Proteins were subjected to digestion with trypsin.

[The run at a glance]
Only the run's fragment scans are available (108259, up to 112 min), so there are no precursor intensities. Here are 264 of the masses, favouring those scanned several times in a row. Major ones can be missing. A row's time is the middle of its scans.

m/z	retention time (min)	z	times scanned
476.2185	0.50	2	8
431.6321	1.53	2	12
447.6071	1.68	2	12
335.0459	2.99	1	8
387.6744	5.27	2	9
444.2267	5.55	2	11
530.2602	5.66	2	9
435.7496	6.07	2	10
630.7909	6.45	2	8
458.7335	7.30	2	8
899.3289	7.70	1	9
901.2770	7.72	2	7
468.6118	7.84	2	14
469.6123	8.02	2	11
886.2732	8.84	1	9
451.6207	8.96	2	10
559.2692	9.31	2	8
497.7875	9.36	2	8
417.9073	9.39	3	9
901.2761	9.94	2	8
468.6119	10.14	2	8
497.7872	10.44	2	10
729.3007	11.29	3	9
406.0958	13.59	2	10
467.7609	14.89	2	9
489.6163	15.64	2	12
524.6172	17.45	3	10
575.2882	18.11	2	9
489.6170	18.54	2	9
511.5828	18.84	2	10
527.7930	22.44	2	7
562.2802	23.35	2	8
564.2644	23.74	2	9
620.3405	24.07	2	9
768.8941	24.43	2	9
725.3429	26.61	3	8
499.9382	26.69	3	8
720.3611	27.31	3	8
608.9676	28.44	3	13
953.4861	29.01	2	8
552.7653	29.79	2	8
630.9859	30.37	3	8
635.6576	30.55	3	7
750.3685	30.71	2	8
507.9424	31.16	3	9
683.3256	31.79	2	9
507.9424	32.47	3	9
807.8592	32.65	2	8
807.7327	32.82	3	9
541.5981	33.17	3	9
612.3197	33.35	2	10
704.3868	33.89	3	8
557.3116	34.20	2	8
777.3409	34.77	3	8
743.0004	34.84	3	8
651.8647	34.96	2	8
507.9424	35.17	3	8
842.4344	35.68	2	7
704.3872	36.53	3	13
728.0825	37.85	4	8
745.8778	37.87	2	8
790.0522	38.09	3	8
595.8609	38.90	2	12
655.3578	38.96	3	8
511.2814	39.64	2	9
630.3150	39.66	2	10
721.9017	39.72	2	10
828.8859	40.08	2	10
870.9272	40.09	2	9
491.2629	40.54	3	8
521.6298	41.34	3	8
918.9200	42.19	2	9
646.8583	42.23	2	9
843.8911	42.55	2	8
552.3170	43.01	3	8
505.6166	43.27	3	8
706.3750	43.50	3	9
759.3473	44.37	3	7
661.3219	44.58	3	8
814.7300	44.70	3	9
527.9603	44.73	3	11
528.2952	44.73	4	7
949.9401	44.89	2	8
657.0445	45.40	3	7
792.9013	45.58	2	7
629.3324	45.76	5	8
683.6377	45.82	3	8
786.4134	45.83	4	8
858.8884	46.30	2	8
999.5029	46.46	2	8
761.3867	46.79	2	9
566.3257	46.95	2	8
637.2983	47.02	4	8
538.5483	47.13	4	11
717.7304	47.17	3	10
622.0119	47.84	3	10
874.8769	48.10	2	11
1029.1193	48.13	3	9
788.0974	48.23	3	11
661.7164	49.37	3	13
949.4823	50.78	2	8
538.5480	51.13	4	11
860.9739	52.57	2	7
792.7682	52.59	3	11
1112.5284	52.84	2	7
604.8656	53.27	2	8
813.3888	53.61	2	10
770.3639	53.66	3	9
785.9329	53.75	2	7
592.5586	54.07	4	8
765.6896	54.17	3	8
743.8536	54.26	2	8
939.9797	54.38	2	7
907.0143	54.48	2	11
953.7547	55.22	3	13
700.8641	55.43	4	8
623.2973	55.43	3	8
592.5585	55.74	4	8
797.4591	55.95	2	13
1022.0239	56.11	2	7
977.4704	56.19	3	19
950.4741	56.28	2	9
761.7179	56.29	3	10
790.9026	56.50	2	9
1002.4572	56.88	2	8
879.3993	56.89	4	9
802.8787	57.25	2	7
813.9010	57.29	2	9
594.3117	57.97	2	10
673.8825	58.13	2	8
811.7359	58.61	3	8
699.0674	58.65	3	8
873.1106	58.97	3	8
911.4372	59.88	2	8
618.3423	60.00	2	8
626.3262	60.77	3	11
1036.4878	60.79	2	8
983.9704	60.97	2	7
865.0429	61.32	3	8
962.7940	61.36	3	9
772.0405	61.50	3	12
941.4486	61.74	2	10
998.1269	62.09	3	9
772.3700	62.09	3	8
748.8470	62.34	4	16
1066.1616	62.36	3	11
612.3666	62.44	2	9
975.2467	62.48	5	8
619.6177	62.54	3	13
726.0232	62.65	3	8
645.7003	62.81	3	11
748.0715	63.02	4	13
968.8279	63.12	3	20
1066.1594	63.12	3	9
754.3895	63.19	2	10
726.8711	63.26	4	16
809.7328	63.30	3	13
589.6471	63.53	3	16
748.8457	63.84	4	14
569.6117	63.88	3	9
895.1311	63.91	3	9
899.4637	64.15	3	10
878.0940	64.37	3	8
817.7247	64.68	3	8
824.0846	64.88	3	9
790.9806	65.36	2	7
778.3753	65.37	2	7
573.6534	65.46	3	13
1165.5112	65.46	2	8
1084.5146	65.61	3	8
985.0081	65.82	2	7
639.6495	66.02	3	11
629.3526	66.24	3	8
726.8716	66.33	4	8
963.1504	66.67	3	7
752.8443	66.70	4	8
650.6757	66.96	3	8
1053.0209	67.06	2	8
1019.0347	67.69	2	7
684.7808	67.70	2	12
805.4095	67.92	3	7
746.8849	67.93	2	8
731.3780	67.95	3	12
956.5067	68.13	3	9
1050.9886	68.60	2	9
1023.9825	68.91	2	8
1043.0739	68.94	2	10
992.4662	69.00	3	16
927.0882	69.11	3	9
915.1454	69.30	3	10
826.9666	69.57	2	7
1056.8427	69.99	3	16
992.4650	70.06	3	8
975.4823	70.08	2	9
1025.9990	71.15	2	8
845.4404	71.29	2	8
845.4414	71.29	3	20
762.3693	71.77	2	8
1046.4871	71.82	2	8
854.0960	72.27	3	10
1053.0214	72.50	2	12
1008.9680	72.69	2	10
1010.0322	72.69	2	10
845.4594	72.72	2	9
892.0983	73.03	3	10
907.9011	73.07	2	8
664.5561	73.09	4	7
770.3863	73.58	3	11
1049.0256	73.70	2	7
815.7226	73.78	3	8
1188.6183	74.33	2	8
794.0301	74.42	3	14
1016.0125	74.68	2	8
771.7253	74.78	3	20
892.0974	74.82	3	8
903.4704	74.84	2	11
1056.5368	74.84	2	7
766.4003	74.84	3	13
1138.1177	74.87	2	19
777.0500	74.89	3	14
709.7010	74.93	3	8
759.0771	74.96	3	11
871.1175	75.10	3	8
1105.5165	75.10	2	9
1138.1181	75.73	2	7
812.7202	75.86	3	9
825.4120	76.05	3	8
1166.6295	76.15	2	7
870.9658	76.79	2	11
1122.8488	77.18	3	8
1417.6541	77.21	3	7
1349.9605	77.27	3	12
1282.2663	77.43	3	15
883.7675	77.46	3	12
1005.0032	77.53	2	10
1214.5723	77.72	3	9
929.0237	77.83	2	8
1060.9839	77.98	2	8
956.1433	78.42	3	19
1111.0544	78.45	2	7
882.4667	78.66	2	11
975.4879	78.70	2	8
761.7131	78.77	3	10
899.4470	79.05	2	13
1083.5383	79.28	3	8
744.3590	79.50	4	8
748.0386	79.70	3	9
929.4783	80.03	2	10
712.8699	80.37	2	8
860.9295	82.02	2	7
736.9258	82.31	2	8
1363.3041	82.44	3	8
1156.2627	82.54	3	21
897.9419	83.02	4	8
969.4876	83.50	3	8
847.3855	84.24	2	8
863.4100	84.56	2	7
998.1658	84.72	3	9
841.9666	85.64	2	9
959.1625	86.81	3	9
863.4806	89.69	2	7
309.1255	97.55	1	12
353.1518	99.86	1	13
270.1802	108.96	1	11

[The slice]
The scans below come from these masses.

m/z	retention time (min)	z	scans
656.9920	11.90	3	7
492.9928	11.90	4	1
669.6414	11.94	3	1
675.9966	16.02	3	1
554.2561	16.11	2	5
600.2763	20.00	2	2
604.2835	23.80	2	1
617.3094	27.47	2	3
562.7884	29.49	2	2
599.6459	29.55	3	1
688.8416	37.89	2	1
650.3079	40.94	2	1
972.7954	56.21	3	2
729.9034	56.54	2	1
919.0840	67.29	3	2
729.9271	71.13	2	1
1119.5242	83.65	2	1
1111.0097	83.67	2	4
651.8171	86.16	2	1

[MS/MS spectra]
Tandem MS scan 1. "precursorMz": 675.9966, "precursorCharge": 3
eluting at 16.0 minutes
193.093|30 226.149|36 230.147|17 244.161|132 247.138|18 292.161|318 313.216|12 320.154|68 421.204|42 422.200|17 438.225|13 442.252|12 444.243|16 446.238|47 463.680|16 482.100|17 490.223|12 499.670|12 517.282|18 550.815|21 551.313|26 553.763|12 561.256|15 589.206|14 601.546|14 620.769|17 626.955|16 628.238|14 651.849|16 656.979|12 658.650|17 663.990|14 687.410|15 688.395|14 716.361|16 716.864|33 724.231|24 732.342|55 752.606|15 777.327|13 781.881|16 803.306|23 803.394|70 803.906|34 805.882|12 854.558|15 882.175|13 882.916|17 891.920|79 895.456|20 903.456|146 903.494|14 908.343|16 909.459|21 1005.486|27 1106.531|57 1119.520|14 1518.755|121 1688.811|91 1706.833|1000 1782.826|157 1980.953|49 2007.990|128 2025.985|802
Annotated peaks:
193.093	a1
230.147	int TK
244.161	y2
292.161	a2
320.154	b2
421.204	b3
442.252	y8-H2O^2
444.243	int VTKD
490.223	b4-H2O
550.815	y10^2
551.313	y10^2 iso1
620.769	b11^2
651.849	y12^2
687.410	y6
716.361	y13^2
803.394	y15^2
882.916	b16-H2O^2
891.920	b16^2
903.456	y17^2
908.343	b8-H2O
1518.755	y14
1688.811	y16-H2O
1706.833	y16
1782.826	b16
2025.985	precursor
Top hit: [Carbamidomethyl]-YVTSSESDAKDVVTKDPK
Estimated confidence: strong, 85%

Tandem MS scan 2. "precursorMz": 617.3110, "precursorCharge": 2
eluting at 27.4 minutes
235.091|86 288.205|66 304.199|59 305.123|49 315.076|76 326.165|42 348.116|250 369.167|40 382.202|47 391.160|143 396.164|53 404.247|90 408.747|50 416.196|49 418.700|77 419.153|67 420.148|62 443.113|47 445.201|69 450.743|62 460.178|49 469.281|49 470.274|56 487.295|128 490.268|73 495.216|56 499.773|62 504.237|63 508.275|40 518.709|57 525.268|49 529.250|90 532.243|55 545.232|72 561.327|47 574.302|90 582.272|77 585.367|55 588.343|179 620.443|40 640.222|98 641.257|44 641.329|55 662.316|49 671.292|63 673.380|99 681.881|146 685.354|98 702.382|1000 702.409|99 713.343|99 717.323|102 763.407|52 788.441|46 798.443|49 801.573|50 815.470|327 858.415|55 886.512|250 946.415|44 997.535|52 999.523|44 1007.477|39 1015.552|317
Annotated peaks:
288.205	y2
348.116	b3
391.160	a4
419.153	b4
469.281	y4-H2O
470.274	y4-NH3
487.295	y4
499.773	y9-NH3^2
508.275	y9^2
532.243	b5
588.343	y5
685.354	y6-NH3
702.382	y6
798.443	y7-NH3
815.470	y7
886.512	y8
946.415	b9
997.535	y9-H2O
1015.552	y9
Top hit: SMEAINTQALR
Estimated confidence: very strong, 99%

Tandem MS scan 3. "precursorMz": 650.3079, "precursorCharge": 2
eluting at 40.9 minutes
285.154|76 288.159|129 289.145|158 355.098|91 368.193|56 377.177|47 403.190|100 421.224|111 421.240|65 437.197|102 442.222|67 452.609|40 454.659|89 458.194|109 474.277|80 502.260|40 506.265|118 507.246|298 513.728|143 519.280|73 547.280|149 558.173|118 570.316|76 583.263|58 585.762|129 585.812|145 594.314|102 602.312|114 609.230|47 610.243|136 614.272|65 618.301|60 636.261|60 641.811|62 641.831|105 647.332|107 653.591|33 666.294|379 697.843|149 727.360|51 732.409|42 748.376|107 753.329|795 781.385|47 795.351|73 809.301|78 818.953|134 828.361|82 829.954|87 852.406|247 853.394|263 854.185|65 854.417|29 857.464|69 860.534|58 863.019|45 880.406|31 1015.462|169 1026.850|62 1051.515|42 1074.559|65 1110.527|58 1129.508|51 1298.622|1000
Annotated peaks:
285.154	b3
377.177	y6^2
506.265	y4
547.280	b5
666.294	y5
753.329	y6
852.406	y7
1015.462	y8
1129.508	y9
Top hit: GLNYVSC[Carbamidomethyl]SPFR
Estimated confidence: very strong, 99%

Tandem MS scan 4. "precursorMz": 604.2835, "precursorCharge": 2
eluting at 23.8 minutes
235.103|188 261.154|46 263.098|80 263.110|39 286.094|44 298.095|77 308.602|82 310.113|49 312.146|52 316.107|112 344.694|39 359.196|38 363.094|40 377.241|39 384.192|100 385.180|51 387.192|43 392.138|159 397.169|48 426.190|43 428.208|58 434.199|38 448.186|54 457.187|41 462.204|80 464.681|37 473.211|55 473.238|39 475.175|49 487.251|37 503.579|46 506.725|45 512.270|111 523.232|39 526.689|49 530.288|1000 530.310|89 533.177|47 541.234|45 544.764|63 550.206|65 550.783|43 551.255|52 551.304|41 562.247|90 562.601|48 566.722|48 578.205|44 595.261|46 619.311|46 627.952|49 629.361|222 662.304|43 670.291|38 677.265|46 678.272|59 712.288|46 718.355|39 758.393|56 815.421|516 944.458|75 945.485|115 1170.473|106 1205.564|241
Annotated peaks:
235.103	a2
263.098	b2
359.196	y4-NH3
392.138	b3
512.270	y6-H2O
530.288	y6
550.206	a5
578.205	b5
595.261	precursor-NH3^2
629.361	y7
677.265	b6
678.272	b6 iso1
758.393	y8
815.421	y9
944.458	y10
Top hit: DFEGEVPGASAK with an M+1 precursor
Estimated confidence: strong, 90%

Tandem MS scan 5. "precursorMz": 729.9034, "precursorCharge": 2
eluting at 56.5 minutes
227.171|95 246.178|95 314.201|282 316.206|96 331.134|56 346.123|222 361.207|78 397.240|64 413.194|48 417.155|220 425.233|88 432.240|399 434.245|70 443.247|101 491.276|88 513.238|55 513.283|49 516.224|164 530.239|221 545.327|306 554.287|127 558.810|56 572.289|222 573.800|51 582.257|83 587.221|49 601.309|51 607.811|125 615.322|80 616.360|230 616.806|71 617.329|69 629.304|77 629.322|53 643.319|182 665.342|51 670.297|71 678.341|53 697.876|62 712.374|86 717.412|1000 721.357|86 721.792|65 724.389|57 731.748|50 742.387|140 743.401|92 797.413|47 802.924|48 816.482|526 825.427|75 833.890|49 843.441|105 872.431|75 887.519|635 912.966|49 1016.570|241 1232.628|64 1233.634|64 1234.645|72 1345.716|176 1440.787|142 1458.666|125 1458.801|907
Annotated peaks:
227.171	b2
246.178	y2
314.201	b3
346.123	int SEE
361.207	y3
425.233	b4-H2O
432.240	y4
443.247	b4
545.327	y5
554.287	b5-H2O
572.289	b5
607.811	y12-H2O^2
616.360	y6
616.806	y12^2
643.319	b6
717.412	y7
724.389	b7-H2O
742.387	b7
816.482	y8
825.427	b8-H2O
843.441	b8
887.519	y9
1016.570	y10
1232.628	y12
1233.634	y12 iso1
1234.645	y12 iso2
1345.716	y13
1458.801	precursor
Top hit: ILSEEAVTAIADVK
Estimated confidence: very strong, 99%

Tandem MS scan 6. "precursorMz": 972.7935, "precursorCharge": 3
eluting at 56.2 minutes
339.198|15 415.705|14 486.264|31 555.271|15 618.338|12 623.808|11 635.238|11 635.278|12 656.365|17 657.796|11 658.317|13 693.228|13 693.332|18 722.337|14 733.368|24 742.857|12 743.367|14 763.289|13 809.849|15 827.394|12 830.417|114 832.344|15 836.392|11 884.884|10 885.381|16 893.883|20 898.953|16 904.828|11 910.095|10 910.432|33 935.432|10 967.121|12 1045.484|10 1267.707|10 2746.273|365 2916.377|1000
Annotated peaks:
339.198	b4
415.705	y7^2
486.264	b5
555.271	int PDDVK
618.338	y5
623.808	y11^2
656.365	b7
733.368	y6
742.857	b14^2
830.417	y7
836.392	y15-H2O^2
884.884	b17-NH3^2
885.381	b17-NH3^2 iso1
967.121	precursor-NH3^3
2746.273	y25
2916.377	precursor
Top hit: GLPAFGIYGHDVQEADDTSIPDDVKEK
Estimated confidence: strong, 90%

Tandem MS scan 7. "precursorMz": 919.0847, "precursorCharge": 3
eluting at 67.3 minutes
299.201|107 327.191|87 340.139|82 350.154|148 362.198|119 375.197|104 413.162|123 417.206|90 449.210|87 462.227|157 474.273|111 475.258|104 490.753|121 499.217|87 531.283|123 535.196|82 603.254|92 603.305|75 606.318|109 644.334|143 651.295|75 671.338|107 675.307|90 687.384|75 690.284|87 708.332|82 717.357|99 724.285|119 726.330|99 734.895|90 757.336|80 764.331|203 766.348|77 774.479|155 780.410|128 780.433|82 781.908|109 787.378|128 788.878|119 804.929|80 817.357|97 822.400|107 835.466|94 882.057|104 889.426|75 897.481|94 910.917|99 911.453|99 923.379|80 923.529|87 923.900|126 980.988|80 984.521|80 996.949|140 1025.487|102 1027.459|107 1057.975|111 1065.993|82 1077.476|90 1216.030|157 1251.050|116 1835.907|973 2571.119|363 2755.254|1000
Annotated peaks:
375.197	y3
462.227	y4
474.273	b5
603.305	b6
708.332	y6-H2O
726.330	y6
822.400	y7-NH3
910.917	y16^2
996.949	y18^2
1025.487	y9
1065.993	b20^2
2571.119	y23
2755.254	precursor
Top hit: LAAAFEC[Carbamidomethyl]ATDHLSDEVADITYSNNK
Estimated confidence: strong, 90%

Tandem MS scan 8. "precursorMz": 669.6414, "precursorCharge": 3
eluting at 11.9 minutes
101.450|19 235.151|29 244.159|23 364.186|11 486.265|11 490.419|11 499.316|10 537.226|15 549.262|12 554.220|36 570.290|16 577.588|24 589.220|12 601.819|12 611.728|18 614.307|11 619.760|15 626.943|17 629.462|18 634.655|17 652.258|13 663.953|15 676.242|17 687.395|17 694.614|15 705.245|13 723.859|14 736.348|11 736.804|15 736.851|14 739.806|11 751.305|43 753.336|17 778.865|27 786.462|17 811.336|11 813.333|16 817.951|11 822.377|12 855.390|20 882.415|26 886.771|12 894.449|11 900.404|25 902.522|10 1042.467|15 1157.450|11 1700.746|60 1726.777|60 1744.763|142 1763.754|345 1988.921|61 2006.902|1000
Annotated peaks:
364.186	b3
652.258	b12-NH3^2
687.395	y6
705.245	b6
778.865	y14^2
786.462	y7
822.377	y15^2
1726.777	y16-H2O
1744.763	y16
1763.754	b16
2006.902	precursor
Top hit: YVTSSESDAKDVVTKDPK + a calcium ion in place of two protons (+37.947 Da) (site open)
Estimated confidence: weak, 40%

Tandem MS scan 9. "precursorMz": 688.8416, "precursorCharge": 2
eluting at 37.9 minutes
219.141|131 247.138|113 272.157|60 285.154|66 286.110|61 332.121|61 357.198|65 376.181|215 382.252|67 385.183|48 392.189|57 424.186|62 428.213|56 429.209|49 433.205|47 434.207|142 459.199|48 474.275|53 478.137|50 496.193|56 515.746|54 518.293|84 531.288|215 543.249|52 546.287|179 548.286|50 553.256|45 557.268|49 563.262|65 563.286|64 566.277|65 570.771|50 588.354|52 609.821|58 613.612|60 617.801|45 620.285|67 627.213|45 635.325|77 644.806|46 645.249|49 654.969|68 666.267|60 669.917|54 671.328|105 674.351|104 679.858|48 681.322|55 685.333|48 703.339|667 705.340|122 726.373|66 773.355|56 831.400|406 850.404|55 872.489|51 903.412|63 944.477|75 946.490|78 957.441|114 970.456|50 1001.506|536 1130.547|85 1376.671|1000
Annotated peaks:
247.138	b2
376.181	b3
428.213	int EGIQ
433.205	b4
474.275	y4
518.293	a5
531.288	y5
546.287	b5
557.268	y11-NH3^2
674.351	b6
685.333	y7-H2O
703.339	y7
831.400	y8
903.412	b9
944.477	y9
1001.506	y10
1130.547	y11
1376.671	precursor
Top hit: FVEGIQGDGPVMK
Estimated confidence: very strong, 99%

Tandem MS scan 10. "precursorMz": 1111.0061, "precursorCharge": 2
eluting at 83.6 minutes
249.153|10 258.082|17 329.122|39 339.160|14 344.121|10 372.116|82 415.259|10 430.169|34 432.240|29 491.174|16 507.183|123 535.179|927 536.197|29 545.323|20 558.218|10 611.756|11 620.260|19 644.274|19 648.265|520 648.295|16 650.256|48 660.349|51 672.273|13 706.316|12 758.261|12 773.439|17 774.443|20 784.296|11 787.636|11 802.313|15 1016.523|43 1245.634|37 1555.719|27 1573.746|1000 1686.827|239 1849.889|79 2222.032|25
Annotated peaks:
344.121	a3
372.116	b3
432.240	y4
535.179	b4
545.323	y5
648.265	b5
660.349	y6
672.273	int PC[Carbamidomethyl]ATQN
773.439	y7
1016.523	y9
1245.634	y11
1555.719	y14-H2O
1573.746	y14
1686.827	y15
1849.889	y16
Top hit: C[Pyro-carbamidomethyl]DIYLPC[Carbamidomethyl]ATQNELDLDAVK
Estimated confidence: moderate, 70%

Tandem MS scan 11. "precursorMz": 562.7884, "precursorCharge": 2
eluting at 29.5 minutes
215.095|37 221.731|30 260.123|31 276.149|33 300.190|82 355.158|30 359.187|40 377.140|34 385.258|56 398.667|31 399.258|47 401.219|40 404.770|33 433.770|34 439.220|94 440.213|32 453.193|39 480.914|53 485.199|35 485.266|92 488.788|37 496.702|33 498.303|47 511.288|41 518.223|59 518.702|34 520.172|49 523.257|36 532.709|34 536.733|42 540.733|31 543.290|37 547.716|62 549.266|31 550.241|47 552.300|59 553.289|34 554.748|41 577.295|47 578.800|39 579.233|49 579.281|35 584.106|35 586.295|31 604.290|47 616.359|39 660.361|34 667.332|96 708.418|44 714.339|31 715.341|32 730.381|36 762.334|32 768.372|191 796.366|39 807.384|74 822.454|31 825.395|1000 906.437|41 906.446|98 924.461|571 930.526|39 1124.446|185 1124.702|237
Annotated peaks:
300.190	b3
439.220	y3
552.300	y4
667.332	y5
768.372	y6
807.384	y7-H2O
825.395	y7
906.446	y8-H2O
924.461	y8
Top hit: SLVGTDIYEK
Estimated confidence: very strong, 99%

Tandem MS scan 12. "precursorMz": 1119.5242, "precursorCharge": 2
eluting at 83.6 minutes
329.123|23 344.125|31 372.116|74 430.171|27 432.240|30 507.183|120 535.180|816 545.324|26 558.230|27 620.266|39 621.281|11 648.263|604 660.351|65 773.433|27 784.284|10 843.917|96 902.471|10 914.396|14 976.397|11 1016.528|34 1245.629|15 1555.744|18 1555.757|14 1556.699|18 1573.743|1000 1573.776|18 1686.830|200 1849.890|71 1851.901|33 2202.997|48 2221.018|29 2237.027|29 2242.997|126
Annotated peaks:
329.123	int PC[Carbamidomethyl]A
430.171	int PC[Carbamidomethyl]AT
432.240	y4
545.324	y5
558.230	int PC[Carbamidomethyl]ATQ
660.351	y6
773.433	y7
843.917	y15^2
902.471	y8
1016.528	y9
1245.629	y11
1555.744	y14-H2O
1556.699	y14-NH3
1573.743	y14
1686.830	y15
1849.890	y16
Top hit: C[Carbamidomethyl]DIYLPC[Carbamidomethyl]ATQNELDLDAVK
Estimated confidence: very strong, 99%

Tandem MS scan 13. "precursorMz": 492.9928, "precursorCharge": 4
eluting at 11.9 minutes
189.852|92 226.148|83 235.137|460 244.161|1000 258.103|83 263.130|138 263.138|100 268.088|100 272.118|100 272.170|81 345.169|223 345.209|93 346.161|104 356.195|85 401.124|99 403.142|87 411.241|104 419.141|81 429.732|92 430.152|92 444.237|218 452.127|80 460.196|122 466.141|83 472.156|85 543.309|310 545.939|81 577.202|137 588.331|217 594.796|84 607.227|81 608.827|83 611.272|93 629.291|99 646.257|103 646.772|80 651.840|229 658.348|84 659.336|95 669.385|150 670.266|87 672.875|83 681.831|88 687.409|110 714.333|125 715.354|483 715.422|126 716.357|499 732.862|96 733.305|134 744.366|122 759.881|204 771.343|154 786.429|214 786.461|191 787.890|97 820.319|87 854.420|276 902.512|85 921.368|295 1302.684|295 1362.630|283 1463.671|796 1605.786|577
Against scan 1, this peptide measures about 57.03 Da lighter. Shared peaks include that scan's y2, y6, y12^2 and y13^2.
Annotated peaks:
235.137	y4-H2O^2
244.161	y2
263.138	b2
403.142	int ESDA
419.141	int SESD
588.331	y5
651.840	y12^2
669.385	y6-H2O
687.409	y6
716.357	y13^2
759.881	y14^2
786.461	y7
854.420	b16-H2O^2
1302.684	y12
1605.786	y15
Top hit: YVTSSESDAKDVVTKDPK
Estimated confidence: very strong, 99%

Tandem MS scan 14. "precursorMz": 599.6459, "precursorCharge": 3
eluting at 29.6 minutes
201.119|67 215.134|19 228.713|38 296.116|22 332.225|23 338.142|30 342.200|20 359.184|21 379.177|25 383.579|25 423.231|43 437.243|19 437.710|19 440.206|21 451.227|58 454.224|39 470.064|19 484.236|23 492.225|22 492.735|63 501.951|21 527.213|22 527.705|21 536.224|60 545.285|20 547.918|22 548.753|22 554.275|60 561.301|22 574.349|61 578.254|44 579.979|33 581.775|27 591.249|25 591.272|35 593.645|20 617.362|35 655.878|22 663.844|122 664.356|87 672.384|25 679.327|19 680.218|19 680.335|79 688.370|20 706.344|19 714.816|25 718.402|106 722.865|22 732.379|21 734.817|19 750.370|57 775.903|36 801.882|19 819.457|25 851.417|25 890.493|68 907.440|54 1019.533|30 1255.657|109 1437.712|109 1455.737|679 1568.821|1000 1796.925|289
Annotated peaks:
201.119	a2
332.225	y3
338.142	int EAH
342.200	b3
437.243	y9-NH3^2
451.227	int IEAH
454.224	b8^2
561.301	y16^3
574.349	y5
593.645	precursor-H2O^3
663.844	y13^2
679.327	b6
718.402	y7
775.903	y15-H2O^2
819.457	y8
890.493	y9
907.440	b8
1019.533	y10
1255.657	y12
1437.712	y14-H2O
1455.737	y14
1568.821	y15
1796.925	precursor
Top hit: DLIEAHVEATGSEIGKK
Estimated confidence: very strong, 99%

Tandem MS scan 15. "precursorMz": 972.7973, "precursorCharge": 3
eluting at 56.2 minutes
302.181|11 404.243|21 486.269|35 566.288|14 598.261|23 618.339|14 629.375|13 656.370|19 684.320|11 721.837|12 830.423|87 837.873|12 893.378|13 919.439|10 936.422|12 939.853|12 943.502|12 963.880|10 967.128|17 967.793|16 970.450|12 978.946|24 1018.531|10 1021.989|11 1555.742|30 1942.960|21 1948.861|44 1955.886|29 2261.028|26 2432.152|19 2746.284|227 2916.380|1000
Same precursor as scan 6 and at about the same time. Shared peaks include that scan's b5, b7, y5, y7 and y25.
Annotated peaks:
404.243	y3
486.269	b5
566.288	y10^2
618.339	y5
656.370	b7
830.423	y7
943.502	y8
967.128	precursor-NH3^3
978.946	b19-NH3^2
1555.742	b15
1955.886	b19-H2O
2261.028	y20
2746.284	y25
2916.380	precursor
Top hit: GLPAFGIYGHDVQEADDTSIPDDVKEK
Estimated confidence: strong, 90%

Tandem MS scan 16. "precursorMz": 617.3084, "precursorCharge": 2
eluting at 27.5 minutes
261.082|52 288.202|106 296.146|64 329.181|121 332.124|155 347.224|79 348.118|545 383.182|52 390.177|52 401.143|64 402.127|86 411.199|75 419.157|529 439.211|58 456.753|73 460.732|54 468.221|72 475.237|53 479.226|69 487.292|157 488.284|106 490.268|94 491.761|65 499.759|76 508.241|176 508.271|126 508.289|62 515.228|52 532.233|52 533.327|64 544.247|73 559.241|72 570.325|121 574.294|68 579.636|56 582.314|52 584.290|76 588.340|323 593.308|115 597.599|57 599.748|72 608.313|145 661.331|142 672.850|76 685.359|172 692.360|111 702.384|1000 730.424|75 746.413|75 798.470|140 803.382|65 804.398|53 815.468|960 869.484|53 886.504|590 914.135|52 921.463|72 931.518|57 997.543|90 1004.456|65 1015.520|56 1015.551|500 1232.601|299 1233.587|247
The same precursor as scan 2 and at about the same time. Shared peaks include scan 2's b5, y2, y4, y5, y6, y7, y8 and y9.
Annotated peaks:
288.202	y2
329.181	int INT
332.124	int MEA
348.118	b3
401.143	b4-H2O
419.157	b4
487.292	y4
499.759	y9-NH3^2
508.289	y9^2
532.233	b5
570.325	y5-H2O
588.340	y5
608.313	precursor-H2O^2
685.359	y6-NH3
702.384	y6
815.468	y7
869.484	y8-NH3
886.504	y8
997.543	y9-H2O
1015.551	y9
Top hit: SMEAINTQALR
Estimated confidence: very strong, 99%

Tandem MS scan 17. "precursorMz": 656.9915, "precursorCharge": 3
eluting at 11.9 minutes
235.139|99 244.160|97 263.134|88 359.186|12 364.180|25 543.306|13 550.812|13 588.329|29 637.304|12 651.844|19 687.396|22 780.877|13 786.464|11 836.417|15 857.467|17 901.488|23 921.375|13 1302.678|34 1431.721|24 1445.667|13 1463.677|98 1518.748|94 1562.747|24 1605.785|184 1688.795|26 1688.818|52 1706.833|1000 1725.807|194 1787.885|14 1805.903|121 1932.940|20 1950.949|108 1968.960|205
The same neutral mass as scan 13, in a different charge state and at about the same time. Recurring here: that scan's b2, y2, y5, y6, y7, y12, y12^2 and y15.
Annotated peaks:
235.139	y4-H2O^2
244.160	y2
263.134	b2
359.186	y3
364.180	b3
550.812	y10^2
588.329	y5
651.844	y12^2
687.396	y6
786.464	y7
901.488	y8
1302.678	y12
1431.721	y13
1518.748	y14
1605.785	y15
1688.818	y16-H2O
1706.833	y16
1725.807	b16
1787.885	y17-H2O
1805.903	y17
1968.960	precursor
Top hit: YVTSSESDAKDVVTKDPK
Estimated confidence: very strong, 99%

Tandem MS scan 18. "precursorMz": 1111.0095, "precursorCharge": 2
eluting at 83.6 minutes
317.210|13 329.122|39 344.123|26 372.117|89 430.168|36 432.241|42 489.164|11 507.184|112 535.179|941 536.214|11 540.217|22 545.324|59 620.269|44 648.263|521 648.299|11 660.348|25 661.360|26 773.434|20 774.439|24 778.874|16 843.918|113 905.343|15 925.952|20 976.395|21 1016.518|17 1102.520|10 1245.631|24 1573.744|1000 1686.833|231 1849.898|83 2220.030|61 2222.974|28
Relative to scan 12, this peptide measures about 17.03 Da lighter. The peaks in common include scan 12's y6, y7, y9, y11, y14, y15, y15^2 and y16.
Annotated peaks:
317.210	y3
344.123	a3
372.117	b3
432.241	y4
507.184	a4
535.179	b4
545.324	y5
620.269	a5
648.263	b5
660.348	y6
773.434	y7
778.874	y14-NH3^2
843.918	y15^2
905.343	b7
976.395	b8
1016.518	y9
1245.631	y11
1573.744	y14
1686.833	y15
1849.898	y16
Top hit: C[Pyro-carbamidomethyl]DIYLPC[Carbamidomethyl]ATQNELDLDAVK
Estimated confidence: moderate, 70%

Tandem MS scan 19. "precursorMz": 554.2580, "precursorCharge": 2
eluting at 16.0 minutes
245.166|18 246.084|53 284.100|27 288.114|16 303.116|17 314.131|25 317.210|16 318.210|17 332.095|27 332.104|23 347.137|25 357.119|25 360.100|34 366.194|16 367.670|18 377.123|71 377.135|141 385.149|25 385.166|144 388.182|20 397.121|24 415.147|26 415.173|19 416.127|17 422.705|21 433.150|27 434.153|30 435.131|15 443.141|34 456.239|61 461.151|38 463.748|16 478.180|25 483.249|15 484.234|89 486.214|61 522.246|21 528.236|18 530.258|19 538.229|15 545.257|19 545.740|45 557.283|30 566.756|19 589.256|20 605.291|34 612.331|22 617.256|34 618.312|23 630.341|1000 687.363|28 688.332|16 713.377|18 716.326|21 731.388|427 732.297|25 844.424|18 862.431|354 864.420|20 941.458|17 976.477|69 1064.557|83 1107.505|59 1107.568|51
Annotated peaks:
314.131	int PSE
347.137	int NMT
360.100	b3-NH3
366.194	y7^2
377.135	b3
461.151	b4-NH3
478.180	b4
545.257	precursor-H2O^2
545.740	precursor-NH3^2
612.331	y6-H2O
630.341	y6
713.377	y7-H2O
731.388	y7
844.424	y8-H2O
862.431	y8
976.477	y9
Top hit: MNMTPSEAVK
Estimated confidence: strong, 90%

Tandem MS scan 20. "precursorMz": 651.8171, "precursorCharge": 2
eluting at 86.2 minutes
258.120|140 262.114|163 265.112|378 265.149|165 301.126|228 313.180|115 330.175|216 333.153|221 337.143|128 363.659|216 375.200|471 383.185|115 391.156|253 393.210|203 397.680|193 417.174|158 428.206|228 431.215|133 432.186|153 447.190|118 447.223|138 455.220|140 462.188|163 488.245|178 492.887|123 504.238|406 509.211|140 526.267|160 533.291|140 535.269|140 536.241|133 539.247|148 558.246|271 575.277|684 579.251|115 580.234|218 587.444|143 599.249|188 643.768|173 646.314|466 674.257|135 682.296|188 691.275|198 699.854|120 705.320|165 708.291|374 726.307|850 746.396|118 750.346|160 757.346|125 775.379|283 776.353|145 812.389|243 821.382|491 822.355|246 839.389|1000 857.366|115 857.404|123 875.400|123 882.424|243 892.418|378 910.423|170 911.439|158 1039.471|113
Annotated peaks:
333.153	int AFN
375.200	y3-H2O
393.210	y3
447.223	y4-NH3
579.251	b5-H2O
580.234	b5-NH3
708.291	b6-H2O
726.307	b6
821.382	b7-H2O
822.355	b7-NH3
839.389	b7
892.418	b8-H2O
910.423	b8
Top hit: TYAFNELAQFV
Estimated confidence: weak, 60%

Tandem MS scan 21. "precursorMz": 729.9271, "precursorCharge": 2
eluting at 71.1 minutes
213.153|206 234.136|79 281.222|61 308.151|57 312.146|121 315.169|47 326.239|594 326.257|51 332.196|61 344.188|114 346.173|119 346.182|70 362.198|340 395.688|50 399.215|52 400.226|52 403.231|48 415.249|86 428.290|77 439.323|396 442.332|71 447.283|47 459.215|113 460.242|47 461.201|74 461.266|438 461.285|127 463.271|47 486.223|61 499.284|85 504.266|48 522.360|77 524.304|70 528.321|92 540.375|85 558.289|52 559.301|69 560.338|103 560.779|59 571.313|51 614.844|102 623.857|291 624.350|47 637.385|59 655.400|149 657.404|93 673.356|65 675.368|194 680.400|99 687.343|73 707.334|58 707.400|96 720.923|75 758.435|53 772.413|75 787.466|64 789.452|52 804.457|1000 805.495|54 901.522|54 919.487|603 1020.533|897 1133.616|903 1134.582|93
Annotated peaks:
326.239	b3
344.188	y3-H2O
362.198	y3
439.323	b4
460.242	y8^2
461.201	int TDPF
461.266	y4
522.360	b5-H2O
540.375	b5
560.338	y5
614.844	y11-H2O^2
623.857	y11^2
637.385	b6-H2O
655.400	b6
680.400	y12^2
707.400	y6
720.923	precursor-H2O^2
804.457	y7
919.487	y8
1020.533	y9
1133.616	y10
Top hit: VLIITDPFVVQSK
Estimated confidence: very strong, 99%

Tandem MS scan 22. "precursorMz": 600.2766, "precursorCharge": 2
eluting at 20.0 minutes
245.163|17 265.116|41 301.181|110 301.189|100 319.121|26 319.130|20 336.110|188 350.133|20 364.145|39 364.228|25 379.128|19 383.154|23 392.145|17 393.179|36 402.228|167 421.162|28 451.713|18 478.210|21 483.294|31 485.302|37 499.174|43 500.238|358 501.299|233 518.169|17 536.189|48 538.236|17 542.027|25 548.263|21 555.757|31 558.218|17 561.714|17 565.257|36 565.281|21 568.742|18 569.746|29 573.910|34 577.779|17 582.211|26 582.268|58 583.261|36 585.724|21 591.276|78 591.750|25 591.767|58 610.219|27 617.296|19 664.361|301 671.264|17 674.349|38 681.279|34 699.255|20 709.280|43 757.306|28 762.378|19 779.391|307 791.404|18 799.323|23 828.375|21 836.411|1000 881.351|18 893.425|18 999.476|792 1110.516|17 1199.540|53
Annotated peaks:
301.189	y3
350.133	int EYG
364.145	b3
402.228	y4
421.162	b4
483.294	y5-H2O
500.238	y9^2
501.299	y5
536.189	b5
555.757	y10-H2O^2
591.276	precursor-H2O^2
591.767	precursor-NH3^2
664.361	y6
671.264	a6
699.255	b6
762.378	y7-NH3
779.391	y7
836.411	y8
881.351	b8-H2O
999.476	y9
1110.516	y10-H2O
1199.540	precursor
Top hit: AEYGDYVTGPK
Estimated confidence: very strong, 99%

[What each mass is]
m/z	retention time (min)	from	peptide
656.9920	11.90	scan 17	YVTSSESDAKDVVTKDPK
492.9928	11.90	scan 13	YVTSSESDAKDVVTKDPK
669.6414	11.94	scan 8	YVTSSESDAKDVVTKDPK with a calcium ion in place of two protons (+37.947 Da); the site is not settled (only a guess)
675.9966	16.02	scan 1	[Carbamidomethyl]-YVTSSESDAKDVVTKDPK
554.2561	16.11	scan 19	MNMTPSEAVK
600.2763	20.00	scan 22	AEYGDYVTGPK
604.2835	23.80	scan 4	DFEGEVPGASAK with an M+1 precursor
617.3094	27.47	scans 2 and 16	SMEAINTQALR
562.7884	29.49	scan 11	SLVGTDIYEK
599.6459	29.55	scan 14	DLIEAHVEATGSEIGKK
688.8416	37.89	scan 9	FVEGIQGDGPVMK
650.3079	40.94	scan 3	GLNYVSC[Carbamidomethyl]SPFR
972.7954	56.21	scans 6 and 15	GLPAFGIYGHDVQEADDTSIPDDVKEK
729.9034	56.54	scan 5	ILSEEAVTAIADVK
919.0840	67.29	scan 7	LAAAFEC[Carbamidomethyl]ATDHLSDEVADITYSNNK
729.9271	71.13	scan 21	VLIITDPFVVQSK
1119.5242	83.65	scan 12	C[Carbamidomethyl]DIYLPC[Carbamidomethyl]ATQNELDLDAVK
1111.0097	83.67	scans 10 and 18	C[Pyro-carbamidomethyl]DIYLPC[Carbamidomethyl]ATQNELDLDAVK (uncertain)
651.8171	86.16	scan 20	TYAFNELAQFV (uncertain)